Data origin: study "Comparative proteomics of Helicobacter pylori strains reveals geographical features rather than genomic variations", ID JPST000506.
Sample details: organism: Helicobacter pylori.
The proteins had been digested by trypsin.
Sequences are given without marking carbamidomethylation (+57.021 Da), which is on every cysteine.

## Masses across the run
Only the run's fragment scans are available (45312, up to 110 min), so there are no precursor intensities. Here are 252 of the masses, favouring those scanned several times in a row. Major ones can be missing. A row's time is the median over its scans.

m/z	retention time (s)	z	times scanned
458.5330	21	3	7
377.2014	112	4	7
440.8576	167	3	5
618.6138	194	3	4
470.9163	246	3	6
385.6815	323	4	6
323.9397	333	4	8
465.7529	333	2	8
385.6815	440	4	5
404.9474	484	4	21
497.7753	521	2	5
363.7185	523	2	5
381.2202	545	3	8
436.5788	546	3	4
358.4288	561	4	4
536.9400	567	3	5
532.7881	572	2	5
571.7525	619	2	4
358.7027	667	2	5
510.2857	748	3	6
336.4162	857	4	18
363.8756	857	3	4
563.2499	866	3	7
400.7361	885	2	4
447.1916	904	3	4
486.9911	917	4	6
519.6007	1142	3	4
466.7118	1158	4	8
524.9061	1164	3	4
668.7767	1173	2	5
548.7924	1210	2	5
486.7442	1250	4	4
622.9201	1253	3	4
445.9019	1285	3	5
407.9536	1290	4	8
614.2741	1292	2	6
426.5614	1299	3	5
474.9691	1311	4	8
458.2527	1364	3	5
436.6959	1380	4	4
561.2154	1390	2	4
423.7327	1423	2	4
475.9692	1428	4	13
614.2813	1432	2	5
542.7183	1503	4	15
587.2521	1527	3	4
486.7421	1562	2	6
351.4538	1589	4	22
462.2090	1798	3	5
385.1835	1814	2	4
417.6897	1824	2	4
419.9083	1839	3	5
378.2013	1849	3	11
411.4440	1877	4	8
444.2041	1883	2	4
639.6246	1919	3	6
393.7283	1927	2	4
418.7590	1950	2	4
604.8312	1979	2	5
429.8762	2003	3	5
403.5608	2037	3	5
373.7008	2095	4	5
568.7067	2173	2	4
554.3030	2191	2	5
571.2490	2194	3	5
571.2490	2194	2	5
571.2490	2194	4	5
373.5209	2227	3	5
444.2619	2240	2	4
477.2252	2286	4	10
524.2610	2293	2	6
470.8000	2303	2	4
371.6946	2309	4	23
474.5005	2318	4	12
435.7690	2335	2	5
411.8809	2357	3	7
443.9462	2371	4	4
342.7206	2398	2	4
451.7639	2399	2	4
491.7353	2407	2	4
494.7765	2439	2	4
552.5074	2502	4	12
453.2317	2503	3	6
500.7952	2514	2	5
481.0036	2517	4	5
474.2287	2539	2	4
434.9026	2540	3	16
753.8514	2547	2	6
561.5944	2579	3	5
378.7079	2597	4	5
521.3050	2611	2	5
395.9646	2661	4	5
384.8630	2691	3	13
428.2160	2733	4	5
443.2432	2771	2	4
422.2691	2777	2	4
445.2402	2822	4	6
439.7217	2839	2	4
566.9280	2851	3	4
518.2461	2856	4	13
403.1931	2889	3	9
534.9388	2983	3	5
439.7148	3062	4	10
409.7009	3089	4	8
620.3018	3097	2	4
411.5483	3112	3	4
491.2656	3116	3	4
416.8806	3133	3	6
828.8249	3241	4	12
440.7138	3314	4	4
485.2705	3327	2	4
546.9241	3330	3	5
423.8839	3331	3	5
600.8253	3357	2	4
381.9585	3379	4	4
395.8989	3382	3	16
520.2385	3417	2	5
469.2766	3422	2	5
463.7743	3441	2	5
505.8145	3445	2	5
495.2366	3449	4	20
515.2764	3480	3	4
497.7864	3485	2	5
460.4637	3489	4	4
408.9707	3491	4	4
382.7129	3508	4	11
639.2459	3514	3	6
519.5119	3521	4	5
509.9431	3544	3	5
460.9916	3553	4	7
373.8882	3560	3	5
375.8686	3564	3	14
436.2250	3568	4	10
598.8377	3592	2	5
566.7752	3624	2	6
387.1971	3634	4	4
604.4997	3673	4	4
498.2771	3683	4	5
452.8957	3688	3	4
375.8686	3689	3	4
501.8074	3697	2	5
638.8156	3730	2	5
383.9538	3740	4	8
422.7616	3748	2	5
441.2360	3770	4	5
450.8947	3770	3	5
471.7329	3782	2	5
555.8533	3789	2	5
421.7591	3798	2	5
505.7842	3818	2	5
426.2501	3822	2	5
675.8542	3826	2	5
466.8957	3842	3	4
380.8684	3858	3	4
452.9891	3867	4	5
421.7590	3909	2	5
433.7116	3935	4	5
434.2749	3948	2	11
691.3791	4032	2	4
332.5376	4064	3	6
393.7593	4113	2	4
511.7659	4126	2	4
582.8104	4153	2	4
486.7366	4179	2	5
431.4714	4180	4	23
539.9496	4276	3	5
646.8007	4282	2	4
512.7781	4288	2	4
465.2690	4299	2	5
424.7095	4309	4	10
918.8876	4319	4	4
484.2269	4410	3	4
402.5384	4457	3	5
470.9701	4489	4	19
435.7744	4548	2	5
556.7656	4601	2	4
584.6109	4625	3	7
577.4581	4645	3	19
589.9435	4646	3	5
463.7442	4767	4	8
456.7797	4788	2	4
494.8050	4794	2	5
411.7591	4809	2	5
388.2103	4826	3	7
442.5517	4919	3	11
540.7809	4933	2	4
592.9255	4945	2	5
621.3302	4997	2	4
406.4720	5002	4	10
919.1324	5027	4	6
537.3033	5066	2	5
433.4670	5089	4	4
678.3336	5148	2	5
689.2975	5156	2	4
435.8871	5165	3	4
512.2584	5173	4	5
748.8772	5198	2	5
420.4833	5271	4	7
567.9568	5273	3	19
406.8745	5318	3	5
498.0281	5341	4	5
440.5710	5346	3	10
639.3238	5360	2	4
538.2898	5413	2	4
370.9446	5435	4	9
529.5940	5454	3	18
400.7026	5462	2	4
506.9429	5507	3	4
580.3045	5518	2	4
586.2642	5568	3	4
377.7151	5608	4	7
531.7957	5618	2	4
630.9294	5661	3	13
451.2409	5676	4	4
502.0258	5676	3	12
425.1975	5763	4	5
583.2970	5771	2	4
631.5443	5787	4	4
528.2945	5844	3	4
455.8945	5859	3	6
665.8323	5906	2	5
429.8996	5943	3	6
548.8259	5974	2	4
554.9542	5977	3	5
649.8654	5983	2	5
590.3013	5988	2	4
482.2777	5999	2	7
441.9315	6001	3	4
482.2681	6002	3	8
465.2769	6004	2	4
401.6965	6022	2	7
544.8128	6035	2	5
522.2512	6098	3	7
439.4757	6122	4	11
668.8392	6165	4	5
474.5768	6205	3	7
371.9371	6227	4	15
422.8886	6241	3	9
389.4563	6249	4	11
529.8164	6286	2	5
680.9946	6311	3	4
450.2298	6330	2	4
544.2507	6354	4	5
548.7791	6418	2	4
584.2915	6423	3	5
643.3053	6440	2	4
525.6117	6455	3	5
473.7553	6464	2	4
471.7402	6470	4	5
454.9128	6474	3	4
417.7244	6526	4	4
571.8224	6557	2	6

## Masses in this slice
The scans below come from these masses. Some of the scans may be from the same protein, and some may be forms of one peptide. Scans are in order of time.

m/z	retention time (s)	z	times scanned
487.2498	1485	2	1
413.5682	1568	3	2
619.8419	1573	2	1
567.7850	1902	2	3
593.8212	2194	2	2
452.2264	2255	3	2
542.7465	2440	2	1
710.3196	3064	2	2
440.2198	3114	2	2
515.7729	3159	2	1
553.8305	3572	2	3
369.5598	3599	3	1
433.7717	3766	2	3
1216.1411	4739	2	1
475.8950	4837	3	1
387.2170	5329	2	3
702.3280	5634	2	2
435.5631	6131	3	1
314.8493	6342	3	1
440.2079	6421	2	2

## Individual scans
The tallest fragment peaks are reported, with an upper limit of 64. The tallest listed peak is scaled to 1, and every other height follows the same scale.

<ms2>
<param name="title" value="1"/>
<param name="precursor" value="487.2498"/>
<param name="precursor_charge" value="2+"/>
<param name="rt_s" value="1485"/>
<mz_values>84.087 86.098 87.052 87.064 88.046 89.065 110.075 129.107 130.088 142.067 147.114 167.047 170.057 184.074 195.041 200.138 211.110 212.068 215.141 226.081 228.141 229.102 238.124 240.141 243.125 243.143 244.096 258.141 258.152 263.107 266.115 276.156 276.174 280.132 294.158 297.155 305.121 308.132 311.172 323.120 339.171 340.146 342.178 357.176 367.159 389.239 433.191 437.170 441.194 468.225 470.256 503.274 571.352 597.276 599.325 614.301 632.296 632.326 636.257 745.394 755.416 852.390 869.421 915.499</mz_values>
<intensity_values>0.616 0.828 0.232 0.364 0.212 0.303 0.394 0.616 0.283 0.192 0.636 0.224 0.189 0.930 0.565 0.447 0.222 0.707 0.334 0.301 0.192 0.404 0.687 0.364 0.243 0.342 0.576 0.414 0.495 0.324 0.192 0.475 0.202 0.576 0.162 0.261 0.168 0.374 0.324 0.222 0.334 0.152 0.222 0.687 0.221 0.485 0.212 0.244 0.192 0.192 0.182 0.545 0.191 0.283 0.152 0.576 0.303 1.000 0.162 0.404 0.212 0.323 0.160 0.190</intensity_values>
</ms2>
Peptide call: NNIENLEK (0.95)
From: Cell division protein FtsA (ftsA, O25629)
What each peak is:
- 632.33: y_5
- 86.10: immonium L/I
- 212.07: b_2-NH3
- 357.18: int. NIE
- 147.11: y_1
- 389.24: y_3
- 276.16: y_2
- 258.14: y_2-H2O
- 243.14: y_4-H2O++
- 130.09: y_1-NH3
- 342.18: b_3

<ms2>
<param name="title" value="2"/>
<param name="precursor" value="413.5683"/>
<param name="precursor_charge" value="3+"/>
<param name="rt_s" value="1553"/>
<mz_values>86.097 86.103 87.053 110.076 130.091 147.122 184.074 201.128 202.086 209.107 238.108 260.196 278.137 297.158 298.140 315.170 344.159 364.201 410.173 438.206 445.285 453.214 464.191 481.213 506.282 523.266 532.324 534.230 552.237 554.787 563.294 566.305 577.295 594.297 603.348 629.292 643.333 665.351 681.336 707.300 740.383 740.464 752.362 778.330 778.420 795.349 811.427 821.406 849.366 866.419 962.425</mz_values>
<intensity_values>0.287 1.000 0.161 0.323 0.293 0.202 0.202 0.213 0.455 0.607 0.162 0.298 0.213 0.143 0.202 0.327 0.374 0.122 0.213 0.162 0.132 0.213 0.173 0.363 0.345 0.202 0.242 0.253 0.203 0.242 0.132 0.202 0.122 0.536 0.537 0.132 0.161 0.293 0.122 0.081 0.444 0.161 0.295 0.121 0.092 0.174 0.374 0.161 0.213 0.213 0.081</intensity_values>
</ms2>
Peptide call: INSLAHASNAIK (0.98)
From: Cell division protein FtsA (ftsA, O25629)
What each peak is:
- 603.35: y_6
- 344.16: int. ASNA
- 811.43: y_8
- 506.28: y_10++
- 315.17: b_3
- 260.20: y_2
- 86.10: immonium L/I
- 554.79: y_11-NH3++
- 298.14: b_3-NH3
- 297.16: b_3-H2O
- 445.29: y_4
- 563.29: y_11++

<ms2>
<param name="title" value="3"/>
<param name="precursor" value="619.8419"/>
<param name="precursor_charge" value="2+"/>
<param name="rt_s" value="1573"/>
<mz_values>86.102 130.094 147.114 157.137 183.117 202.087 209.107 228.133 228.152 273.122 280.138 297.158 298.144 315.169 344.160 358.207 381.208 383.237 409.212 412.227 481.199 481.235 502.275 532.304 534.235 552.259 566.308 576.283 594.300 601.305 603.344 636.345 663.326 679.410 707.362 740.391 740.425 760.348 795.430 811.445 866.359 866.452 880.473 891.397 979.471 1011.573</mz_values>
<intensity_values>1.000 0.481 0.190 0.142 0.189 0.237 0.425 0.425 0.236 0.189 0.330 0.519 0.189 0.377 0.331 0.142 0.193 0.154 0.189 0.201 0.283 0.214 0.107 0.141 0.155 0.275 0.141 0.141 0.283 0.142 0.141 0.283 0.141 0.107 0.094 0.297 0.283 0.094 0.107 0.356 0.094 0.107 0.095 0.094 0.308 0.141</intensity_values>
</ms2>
The same neutral mass as scan 2, at another charge and at about the same time. The peaks in common include that scan's b_3, y_6 and y_8.
Peptide call: INSLAHASNAIK (0.99)
From: Cell division protein FtsA (ftsA, O25629)
What each peak is:
- 297.16: b_3-H2O
- 228.13: b_2
- 315.17: b_3
- 811.45: y_8
- 280.14: int. AHA
- 740.39: y_7
- 636.35: b_6
- 147.11: y_1
- 298.14: b_3-NH3
- 532.30: y_5
- 603.34: y_6
- 1011.57: y_10

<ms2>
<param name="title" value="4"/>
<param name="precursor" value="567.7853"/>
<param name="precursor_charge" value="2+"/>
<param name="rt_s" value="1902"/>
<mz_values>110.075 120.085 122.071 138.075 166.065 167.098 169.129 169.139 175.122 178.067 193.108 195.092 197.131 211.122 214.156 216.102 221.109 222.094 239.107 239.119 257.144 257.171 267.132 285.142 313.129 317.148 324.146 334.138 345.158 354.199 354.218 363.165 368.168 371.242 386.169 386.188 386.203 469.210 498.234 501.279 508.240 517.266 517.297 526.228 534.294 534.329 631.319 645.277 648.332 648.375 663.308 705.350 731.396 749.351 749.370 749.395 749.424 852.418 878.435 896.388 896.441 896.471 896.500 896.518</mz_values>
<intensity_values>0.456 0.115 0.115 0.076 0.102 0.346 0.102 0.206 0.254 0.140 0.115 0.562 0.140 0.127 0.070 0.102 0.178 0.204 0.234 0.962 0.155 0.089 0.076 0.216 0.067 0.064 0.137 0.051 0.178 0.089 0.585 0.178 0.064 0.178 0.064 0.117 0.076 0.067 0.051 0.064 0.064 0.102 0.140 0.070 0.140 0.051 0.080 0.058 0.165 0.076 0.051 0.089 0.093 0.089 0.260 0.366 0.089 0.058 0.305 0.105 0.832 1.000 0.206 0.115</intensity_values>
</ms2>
Peptide call: THFTNYPVR (0.99)
From: Cell division protein FtsA (ftsA, O25629)
What each peak is:
- 896.47: y_7
- 239.12: b_2
- 354.22: y_3-NH3
- 110.08: immonium H
- 749.40: y_6
- 878.44: y_7-H2O
- 175.12: y_1
- 221.11: b_2-H2O
- 371.24: y_3
- 534.29: y_4
- 211.12: a_2
- 386.19: b_3
- 517.27: y_8++
- 731.40: y_6-H2O
- 631.32: y_5-NH3
- 368.17: b_3-H2O

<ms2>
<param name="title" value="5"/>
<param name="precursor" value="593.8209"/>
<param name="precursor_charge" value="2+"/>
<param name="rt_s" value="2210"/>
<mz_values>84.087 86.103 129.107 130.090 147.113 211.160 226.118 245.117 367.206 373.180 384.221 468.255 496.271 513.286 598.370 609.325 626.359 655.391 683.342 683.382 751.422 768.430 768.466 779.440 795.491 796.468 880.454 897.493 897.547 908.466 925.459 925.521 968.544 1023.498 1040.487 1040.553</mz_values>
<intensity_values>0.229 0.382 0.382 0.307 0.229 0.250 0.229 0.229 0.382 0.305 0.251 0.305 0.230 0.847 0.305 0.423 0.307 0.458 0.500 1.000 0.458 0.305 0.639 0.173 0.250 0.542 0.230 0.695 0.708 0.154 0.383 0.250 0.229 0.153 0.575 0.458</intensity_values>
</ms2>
Peptide call: RVQELGLEDK (0.99)
From: Cyclopropane fatty acid synthase (cfaS, A0AAW8XGQ5)
What each peak is:
- 683.38: b_6
- 513.29: b_4
- 796.47: b_7
- 655.39: a_6
- 1040.55: b_9
- 609.33: b_5-NH3
- 367.21: b_3-NH3
- 626.36: b_5
- 598.37: a_5
- 925.52: b_8
- 147.11: y_1
- 245.12: y_2-NH3
- 779.44: b_7-NH3
- 908.47: b_8-NH3
- 1023.50: b_9-NH3

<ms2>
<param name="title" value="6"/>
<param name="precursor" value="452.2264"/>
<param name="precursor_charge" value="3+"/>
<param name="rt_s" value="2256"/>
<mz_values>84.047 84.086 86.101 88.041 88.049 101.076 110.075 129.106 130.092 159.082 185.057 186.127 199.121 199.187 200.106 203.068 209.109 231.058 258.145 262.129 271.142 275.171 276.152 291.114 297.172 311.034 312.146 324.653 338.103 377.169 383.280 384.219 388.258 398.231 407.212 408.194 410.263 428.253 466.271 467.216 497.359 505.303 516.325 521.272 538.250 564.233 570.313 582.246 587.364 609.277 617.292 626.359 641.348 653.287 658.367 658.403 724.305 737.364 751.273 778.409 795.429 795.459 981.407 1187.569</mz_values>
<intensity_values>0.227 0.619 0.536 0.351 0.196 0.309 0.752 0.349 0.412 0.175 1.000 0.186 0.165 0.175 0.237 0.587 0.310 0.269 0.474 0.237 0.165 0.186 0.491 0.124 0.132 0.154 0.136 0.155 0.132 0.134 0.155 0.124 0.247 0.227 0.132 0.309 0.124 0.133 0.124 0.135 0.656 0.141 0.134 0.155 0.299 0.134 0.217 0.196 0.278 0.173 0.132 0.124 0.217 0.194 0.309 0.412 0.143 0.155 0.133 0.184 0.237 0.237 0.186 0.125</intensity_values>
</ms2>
Peptide call: DDDTLHAAQLQK (0.90)
From: Cyclopropane fatty acid synthase (cfaS, A0AAW8XGQ5)
What each peak is:
- 110.08: immonium H
- 203.07: a_2
- 258.15: y_2-NH3
- 658.40: y_6
- 88.04: a_1
- 587.36: y_5
- 231.06: b_2
- 388.26: y_3
- 795.46: y_7
- 398.23: y_7++
- 570.31: y_5-NH3
- 275.17: y_2
- 778.41: y_7-NH3
- 505.30: y_9++
- 516.33: y_4

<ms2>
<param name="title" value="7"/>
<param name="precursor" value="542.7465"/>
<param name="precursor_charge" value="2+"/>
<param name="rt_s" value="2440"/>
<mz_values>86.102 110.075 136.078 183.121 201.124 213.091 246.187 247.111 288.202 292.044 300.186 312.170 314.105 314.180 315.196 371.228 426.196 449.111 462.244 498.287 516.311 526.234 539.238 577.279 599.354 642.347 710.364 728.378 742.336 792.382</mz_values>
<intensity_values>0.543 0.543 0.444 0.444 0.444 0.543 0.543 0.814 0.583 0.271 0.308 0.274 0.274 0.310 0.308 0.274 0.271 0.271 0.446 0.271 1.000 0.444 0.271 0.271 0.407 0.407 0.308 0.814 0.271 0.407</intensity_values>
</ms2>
Peptide call: EYEM(+15.99)EVIR (0.90)
From: Carbamoyl phosphate synthase large chain (carB, O25577)
What each peak is:
- 516.31: y_4
- 288.20: y_2
- 136.08: immonium Y
- 599.35: y_5-CH4SO
- 792.38: y_6

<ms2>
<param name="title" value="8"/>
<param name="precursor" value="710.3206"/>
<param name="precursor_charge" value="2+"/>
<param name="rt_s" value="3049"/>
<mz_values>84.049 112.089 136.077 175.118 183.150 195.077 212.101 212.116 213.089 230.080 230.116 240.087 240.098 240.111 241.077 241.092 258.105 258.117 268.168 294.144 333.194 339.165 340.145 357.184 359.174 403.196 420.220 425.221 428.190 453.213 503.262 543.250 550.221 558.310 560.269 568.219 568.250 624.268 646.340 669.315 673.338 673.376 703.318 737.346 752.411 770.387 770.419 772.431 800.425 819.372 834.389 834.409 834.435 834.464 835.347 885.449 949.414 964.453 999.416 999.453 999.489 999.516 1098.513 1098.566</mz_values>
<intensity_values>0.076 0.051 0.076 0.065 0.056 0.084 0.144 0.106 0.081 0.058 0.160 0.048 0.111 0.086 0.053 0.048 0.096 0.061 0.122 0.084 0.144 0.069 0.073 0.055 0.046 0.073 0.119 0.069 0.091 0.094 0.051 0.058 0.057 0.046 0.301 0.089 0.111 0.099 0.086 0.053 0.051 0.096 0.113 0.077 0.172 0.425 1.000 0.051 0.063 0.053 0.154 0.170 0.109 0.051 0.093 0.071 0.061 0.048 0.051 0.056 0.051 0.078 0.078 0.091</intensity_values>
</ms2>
Peptide call: QEVNDPLGM(+15.99)SGTR (0.99)
From: Cell division protein FtsA (ftsA, O25629)
What each peak is:
- 834.41: y_8
- 230.12: a_2
- 333.19: y_3
- 420.22: y_4
- 240.10: b_2-H2O
- 624.27: y_6
- 258.11: b_2
- 453.21: b_4-H2O
- 340.15: b_3-NH3
- 403.20: y_4-NH3
- 339.17: b_3-H2O
- 175.12: y_1
- 550.22: y_5-NH3
- 357.18: b_3
- 241.08: b_2-NH3

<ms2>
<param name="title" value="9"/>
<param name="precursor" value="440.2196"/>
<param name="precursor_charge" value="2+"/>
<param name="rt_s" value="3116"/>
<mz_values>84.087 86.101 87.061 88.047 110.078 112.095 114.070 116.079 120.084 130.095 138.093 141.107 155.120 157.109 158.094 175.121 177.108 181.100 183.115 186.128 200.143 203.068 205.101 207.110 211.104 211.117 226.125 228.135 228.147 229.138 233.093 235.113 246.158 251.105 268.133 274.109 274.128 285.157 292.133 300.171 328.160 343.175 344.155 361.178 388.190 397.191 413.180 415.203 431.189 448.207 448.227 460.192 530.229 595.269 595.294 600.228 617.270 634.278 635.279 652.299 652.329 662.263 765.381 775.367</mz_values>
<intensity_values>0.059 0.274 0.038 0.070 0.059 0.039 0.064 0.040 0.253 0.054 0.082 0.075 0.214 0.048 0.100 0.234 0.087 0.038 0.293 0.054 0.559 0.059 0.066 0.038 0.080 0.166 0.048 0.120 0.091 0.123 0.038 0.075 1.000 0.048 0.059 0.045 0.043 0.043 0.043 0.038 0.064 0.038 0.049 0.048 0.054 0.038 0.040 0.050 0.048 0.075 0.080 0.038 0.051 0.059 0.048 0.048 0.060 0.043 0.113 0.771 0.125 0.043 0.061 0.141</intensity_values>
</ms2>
Peptide call: NLGFSDAR (0.99)
From: Carbamoyl phosphate synthase large chain (carB, O25577)
What each peak is:
- 246.16: y_2
- 652.30: y_6
- 200.14: a_2
- 120.08: immonium F
- 175.12: y_1
- 228.14: b_2
- 635.28: y_6-NH3
- 158.09: y_1-NH3
- 228.15: y_2-H2O
- 211.10: b_2-NH3
- 448.21: y_4
- 765.38: y_7
- 268.13: b_3-NH3
- 415.20: b_4-NH3
- 344.16: y_3-NH3
- 157.11: y_1-H2O
- 361.18: y_3
- 431.19: y_4-NH3
- 595.29: y_5
- 285.16: b_3
- 634.28: b_6
- 343.18: y_3-H2O

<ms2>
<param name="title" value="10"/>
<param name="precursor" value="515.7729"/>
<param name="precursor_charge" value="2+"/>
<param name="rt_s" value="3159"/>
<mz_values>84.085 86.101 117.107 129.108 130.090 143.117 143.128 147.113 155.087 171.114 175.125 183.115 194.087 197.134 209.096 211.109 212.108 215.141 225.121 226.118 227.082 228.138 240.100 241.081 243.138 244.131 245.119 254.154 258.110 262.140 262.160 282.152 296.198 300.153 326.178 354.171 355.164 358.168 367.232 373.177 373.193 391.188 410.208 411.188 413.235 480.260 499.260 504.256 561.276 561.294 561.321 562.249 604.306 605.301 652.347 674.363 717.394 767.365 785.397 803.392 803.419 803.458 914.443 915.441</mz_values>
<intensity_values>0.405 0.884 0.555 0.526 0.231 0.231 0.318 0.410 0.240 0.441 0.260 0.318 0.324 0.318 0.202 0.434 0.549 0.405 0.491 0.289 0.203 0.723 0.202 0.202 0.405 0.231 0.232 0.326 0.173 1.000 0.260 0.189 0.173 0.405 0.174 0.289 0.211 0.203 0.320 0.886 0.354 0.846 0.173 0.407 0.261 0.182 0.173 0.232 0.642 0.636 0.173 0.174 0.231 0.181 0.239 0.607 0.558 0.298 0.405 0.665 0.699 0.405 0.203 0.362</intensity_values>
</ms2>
Peptide call: VQELGLEDK (0.99)
From: Cyclopropane fatty acid synthase (cfaS, A0AAW8XGQ5)
What each peak is:
- 262.14: y_2
- 373.18: y_3-H2O
- 391.19: y_3
- 228.14: b_2
- 803.42: y_7
- 561.29: y_5
- 674.36: y_6
- 211.11: b_2-NH3
- 147.11: y_1
- 785.40: y_7-H2O
- 244.13: y_2-H2O
- 914.44: y_8-NH3

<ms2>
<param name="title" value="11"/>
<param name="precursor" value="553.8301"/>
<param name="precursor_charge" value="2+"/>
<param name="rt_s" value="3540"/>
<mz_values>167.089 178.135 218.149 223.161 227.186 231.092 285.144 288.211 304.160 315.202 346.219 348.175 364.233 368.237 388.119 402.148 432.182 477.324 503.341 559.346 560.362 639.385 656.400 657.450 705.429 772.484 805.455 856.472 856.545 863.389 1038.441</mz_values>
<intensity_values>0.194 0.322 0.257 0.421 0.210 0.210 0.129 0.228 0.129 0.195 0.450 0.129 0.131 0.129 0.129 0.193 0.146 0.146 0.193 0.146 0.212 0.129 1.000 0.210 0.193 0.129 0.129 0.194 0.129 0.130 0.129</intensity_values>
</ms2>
Peptide call: HLIIVESPAK (0.99)
From: DNA topoisomerase 1 (topA, A0A7K1NZI5)
What each peak is:
- 346.22: b_3-H2O
- 218.15: y_2
- 315.20: y_3
- 705.43: b_6
- 364.23: b_3

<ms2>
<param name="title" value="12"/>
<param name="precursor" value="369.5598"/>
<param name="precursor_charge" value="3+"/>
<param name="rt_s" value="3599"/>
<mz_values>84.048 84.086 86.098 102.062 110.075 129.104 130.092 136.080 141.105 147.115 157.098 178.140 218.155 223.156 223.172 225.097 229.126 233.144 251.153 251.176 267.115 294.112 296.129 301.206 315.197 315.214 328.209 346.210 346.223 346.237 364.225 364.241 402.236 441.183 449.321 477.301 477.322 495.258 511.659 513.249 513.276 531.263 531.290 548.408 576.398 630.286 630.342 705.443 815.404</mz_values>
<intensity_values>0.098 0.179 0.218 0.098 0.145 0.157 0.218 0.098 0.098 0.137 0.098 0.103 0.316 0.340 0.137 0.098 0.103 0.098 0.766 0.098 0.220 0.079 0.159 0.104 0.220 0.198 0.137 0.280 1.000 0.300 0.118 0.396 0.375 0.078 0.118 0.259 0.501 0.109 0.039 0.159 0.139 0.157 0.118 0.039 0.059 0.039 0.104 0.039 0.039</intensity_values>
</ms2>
Same neutral mass as scan 11, in a different charge state. The peaks in common include that scan's b_3, b_6, y_2 and y_3.
Peptide call: HLIIVESPAK (0.99)
From: DNA topoisomerase 1 (topA, A0A7K1NZI5)
What each peak is:
- 346.22: b_3-H2O
- 251.15: b_2
- 477.32: b_4
- 364.24: b_3
- 402.24: y_4
- 223.16: a_2
- 218.16: y_2
- 315.20: y_3
- 86.10: immonium L/I
- 129.10: y_1-H2O
- 110.08: immonium H
- 513.28: y_5-H2O
- 147.12: y_1
- 531.29: y_5
- 630.34: y_6
- 233.14: b_2-H2O
- 576.40: b_5
- 705.44: b_6

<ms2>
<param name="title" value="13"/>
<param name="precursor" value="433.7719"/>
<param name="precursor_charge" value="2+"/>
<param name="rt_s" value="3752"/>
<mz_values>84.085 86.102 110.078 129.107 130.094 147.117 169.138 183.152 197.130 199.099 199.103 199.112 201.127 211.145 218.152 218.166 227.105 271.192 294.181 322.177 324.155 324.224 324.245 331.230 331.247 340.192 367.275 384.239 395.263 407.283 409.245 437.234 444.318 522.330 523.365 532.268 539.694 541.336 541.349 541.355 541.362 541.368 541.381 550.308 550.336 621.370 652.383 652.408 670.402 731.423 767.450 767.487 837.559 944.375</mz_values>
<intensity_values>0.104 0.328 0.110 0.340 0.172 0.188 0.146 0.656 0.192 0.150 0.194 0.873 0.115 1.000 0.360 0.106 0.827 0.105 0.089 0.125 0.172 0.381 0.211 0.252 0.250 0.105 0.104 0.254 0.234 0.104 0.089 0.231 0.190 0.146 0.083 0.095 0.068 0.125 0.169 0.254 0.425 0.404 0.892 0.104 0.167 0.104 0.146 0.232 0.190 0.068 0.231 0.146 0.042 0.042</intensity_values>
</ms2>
Peptide call: VPEPLIAK (0.99)
From: Tryptophan--tRNA ligase (trpS, P56396)
What each peak is:
- 541.37: y_5
- 218.15: y_2
- 384.24: y_7++
- 331.23: y_3
- 652.41: y_6-H2O
- 197.13: b_2
- 444.32: y_4
- 670.40: y_6
- 201.13: y_2-NH3
- 271.19: y_5++

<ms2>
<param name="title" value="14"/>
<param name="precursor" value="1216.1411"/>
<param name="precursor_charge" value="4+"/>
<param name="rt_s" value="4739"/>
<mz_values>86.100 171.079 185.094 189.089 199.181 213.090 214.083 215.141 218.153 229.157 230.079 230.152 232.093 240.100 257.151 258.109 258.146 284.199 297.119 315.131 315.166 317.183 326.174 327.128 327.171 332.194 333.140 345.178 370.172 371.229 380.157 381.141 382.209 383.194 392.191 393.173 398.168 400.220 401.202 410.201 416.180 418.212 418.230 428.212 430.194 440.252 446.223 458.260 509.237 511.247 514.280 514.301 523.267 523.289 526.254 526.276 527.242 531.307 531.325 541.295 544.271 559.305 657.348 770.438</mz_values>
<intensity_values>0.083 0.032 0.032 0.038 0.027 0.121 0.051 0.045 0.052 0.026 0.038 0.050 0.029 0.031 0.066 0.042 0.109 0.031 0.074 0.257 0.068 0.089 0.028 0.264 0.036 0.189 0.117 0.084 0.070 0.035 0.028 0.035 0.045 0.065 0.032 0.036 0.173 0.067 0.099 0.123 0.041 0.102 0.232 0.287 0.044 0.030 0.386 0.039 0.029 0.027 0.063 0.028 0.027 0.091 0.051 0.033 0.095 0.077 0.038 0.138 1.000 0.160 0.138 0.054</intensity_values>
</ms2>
Peptide call: unassigned

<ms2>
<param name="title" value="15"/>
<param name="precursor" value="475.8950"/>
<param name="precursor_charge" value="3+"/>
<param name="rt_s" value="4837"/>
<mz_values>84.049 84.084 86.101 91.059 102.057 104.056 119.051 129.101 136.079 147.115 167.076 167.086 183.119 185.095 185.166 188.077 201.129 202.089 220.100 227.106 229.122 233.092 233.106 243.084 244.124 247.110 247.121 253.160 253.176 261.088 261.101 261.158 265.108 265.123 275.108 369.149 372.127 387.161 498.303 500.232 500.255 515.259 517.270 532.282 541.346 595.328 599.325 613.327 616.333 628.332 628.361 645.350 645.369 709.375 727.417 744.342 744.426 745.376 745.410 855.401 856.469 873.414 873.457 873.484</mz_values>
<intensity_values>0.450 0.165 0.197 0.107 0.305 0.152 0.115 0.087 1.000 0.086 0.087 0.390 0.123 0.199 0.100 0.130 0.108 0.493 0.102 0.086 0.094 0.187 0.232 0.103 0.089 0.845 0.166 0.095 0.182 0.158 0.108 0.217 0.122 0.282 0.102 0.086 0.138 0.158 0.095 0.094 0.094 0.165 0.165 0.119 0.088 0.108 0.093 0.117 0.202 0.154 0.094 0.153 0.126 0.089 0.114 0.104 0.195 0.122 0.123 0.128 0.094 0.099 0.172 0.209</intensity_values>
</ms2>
Peptide call: EYEMEVIRDNK (0.90)
From: a variant or close relative of Carbamoyl phosphate synthase large chain (carB, O25577)
What each peak is:
- 265.12: a_2
- 261.16: y_2
- 873.48: y_7
- 744.43: y_6
- 515.26: y_4-NH3
- 628.33: y_5-NH3
- 645.37: y_5
- 532.28: y_4
- 727.42: y_6-NH3
- 129.10: y_1-H2O
- 147.12: y_1

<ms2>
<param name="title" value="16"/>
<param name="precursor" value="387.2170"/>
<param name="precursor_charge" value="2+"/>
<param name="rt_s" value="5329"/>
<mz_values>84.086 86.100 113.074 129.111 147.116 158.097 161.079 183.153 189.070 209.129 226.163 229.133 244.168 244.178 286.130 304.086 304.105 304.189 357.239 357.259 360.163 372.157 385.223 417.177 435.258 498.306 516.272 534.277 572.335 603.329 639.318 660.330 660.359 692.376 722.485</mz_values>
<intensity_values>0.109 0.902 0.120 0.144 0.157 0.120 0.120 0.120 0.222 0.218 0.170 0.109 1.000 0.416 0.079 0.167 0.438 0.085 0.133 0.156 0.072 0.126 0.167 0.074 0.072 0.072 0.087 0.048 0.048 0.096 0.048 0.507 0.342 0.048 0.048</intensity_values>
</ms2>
Peptide call: IGMDLPK (0.75); or something unlisted (0.25)
From: Carbamoyl phosphate synthase large chain (carB, O25577), if the peptide is right
What each peak is:
- 244.17: y_2
- 660.33: y_6
- 603.33: y_5
- 417.18: b_4

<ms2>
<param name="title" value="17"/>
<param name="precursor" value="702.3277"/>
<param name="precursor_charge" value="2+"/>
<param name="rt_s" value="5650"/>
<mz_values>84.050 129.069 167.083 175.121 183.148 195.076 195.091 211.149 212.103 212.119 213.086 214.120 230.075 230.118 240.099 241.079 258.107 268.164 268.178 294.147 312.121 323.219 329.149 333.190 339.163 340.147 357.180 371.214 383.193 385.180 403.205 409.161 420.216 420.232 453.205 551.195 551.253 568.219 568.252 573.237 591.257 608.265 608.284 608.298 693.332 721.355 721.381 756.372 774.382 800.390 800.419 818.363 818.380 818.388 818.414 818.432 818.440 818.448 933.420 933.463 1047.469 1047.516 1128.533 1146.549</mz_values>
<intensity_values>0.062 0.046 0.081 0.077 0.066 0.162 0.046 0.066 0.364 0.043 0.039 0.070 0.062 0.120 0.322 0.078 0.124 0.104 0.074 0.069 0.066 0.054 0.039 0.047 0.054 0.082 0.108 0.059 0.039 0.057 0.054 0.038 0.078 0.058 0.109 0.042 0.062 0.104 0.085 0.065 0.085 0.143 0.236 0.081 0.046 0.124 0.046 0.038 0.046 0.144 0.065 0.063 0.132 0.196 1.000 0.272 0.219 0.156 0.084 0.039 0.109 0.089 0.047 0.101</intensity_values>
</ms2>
Compared with scan 8, this peptide measures about 15.99 Da lighter. Recurring here: that scan's b_2, b_3, y_1, y_3 and y_4. Moved by the same mass: that scan's y_6 to 608.28, y_8 to 818.41.
Peptide call: QEVNDPLGMSGTR (0.99)
From: Cell division protein FtsA (ftsA, O25629)
What each peak is:
- 818.41: y_8
- 240.10: b_2-H2O
- 608.28: y_6
- 258.11: b_2
- 721.36: y_7
- 453.21: b_4-H2O
- 1047.47: y_10
- 357.18: b_3
- 268.16: int. PLG
- 1146.55: y_11
- 591.26: y_6-NH3
- 340.15: b_3-NH3
- 241.08: b_2-NH3
- 420.22: y_4
- 175.12: y_1
- 800.42: y_8-H2O
- 230.08: int. ND
- 551.25: y_5
- 339.16: b_3-H2O
- 333.19: y_3
- 1128.53: y_11-H2O
- 693.33: parent-H2O++
- 213.09: int. DP
- 383.19: int. DPLG
- 933.46: y_9

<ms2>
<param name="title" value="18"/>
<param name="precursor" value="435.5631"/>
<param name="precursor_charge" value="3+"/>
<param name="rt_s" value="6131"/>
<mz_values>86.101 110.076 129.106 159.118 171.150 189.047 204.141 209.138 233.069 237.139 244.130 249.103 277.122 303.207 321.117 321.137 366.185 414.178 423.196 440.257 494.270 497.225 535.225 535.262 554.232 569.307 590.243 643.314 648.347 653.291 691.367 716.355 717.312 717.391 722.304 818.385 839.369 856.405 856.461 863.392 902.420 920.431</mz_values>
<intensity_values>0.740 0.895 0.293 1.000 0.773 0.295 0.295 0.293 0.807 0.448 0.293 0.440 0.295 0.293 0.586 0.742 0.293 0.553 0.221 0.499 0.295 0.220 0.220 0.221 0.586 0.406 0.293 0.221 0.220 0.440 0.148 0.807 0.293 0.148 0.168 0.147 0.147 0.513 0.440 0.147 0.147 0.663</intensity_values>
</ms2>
Peptide call: VVSVGM(+15.99)FEHVGK (0.90)
From: Cyclopropane fatty acid synthase (cfaS, A0AAW8XGQ5)
What each peak is:
- 171.15: a_2
- 920.43: y_8
- 440.26: y_4
- 569.31: y_5
- 303.21: y_3
- 423.20: y_7-H2O++
- 863.39: y_7
- 902.42: y_8-H2O

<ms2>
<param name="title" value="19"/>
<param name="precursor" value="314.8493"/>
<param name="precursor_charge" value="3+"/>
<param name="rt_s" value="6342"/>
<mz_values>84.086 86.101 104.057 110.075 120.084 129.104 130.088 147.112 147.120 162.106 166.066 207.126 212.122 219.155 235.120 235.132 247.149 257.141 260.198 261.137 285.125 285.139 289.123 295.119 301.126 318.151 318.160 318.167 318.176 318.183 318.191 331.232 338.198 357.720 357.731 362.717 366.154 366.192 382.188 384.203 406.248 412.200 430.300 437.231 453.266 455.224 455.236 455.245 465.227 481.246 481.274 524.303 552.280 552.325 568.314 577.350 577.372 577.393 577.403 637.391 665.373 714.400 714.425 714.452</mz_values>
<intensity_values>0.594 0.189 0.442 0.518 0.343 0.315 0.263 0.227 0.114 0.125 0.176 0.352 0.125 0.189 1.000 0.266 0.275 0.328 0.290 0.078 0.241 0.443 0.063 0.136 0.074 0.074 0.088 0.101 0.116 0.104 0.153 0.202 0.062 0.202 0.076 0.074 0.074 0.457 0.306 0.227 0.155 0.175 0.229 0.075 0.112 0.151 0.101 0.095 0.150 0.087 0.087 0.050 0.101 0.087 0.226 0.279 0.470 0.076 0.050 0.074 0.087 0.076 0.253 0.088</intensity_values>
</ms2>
Peptide call: MPHFVALK (0.99)
From: Carbamoyl phosphate synthase large chain (carB, O25577)
What each peak is:
- 577.37: y_5
- 120.08: immonium F
- 382.19: int. PHF
- 260.20: y_2
- 130.09: y_1-NH3
- 714.43: y_6
- 430.30: y_4
- 147.11: y_1
- 384.20: int. HFV
- 331.23: y_3
- 357.72: y_6++
- 406.25: y_7++
- 455.24: int. HFVA
- 665.37: int. PHFVAL
- 366.15: b_3

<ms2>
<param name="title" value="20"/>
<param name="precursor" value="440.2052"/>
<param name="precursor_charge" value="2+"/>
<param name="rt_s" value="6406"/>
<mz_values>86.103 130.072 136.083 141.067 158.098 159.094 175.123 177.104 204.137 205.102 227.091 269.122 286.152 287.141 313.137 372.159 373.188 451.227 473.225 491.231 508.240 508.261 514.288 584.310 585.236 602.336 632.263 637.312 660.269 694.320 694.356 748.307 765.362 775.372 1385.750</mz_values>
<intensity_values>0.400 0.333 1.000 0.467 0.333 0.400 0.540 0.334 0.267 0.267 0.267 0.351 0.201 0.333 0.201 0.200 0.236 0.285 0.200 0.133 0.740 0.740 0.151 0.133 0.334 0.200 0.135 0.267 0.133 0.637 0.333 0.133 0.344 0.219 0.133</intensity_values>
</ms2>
Peptide call: NAWGFER (0.98)
From: Hydrogenase assembly protein HupF (AA973_00230, A0A1A9H6L5)
What each peak is:
- 508.26: y_4
- 694.32: y_5
- 159.09: immonium W
- 765.36: y_6
- 451.23: y_3
- 286.15: y_2-H2O
- 372.16: b_3
- 491.23: y_4-NH3

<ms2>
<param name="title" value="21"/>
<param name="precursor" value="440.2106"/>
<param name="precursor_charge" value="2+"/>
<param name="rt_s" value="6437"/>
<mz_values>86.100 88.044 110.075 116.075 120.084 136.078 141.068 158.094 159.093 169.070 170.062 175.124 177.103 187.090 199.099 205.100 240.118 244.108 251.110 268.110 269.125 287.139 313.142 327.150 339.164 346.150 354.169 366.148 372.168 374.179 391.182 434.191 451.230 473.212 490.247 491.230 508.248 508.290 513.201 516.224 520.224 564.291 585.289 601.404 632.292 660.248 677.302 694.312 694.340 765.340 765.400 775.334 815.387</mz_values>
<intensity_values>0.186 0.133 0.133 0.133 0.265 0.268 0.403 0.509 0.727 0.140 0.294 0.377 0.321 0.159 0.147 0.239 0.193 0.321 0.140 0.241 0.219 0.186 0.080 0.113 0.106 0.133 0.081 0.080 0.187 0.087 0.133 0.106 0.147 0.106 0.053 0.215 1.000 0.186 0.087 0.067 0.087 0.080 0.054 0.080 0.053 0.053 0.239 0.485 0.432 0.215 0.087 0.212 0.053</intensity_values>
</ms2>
Same precursor as scan 20. Recurring here: scan 20's b_3, y_3 and y_4.
Peptide call: NAWGFER (0.80); or something unlisted (0.20)
From: Hydrogenase assembly protein HupF (AA973_00230, A0A1A9H6L5), if the peptide is right
What each peak is:
- 508.25: y_4
- 159.09: immonium W
- 158.09: a_2
- 694.34: y_5
- 120.08: immonium F
- 677.30: y_5-NH3
- 491.23: y_4-NH3
- 372.17: b_3
- 287.14: y_2-NH3
- 451.23: y_3
- 374.18: y_6-H2O++
- 490.25: y_4-H2O

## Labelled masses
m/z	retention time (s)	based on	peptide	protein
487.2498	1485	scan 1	NNIENLEK	ftsA
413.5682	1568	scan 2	INSLAHASNAIK	ftsA
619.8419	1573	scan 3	INSLAHASNAIK	ftsA
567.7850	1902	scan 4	THFTNYPVR	ftsA
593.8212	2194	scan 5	RVQELGLEDK	cfaS
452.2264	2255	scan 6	DDDTLHAAQLQK	cfaS
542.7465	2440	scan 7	EYEM(+15.99)EVIR	carB
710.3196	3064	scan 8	QEVNDPLGM(+15.99)SGTR	ftsA
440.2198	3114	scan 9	NLGFSDAR	carB
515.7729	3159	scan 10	VQELGLEDK	cfaS
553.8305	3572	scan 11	HLIIVESPAK	topA
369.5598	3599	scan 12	HLIIVESPAK	topA
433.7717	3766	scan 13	VPEPLIAK	trpS
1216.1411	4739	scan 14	unassigned	-
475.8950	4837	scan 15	EYEMEVIRDNK	a variant or close relative of carB
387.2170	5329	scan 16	IGMDLPK (uncertain)	carB, if the peptide is right
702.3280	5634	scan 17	QEVNDPLGMSGTR	ftsA
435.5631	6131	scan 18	VVSVGM(+15.99)FEHVGK	cfaS
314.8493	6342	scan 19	MPHFVALK	carB
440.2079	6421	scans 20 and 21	NAWGFER	Hydrogenase assembly protein HupF (A0A1A9H6L5)

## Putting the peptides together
- Scans 1, 2, 3, 4, 8 and 17: 4 peptides of Cell division protein FtsA (ftsA, O25629). These scans cover residues 52-63, 160-172, 185-192 and 366-374 of its 492 residues.
- Scans 5, 6, 10 and 18: 4 peptides of Cyclopropane fatty acid synthase (cfaS, A0AAW8XGQ5). These scans cover residues 138-149, 203-212 and 233-244 of its 389 residues.
- Scans 7, 9, 15 and 19: 4 peptides of Carbamoyl phosphate synthase large chain (carB, O25577) or of its close relatives. Scan 16 may belong here too.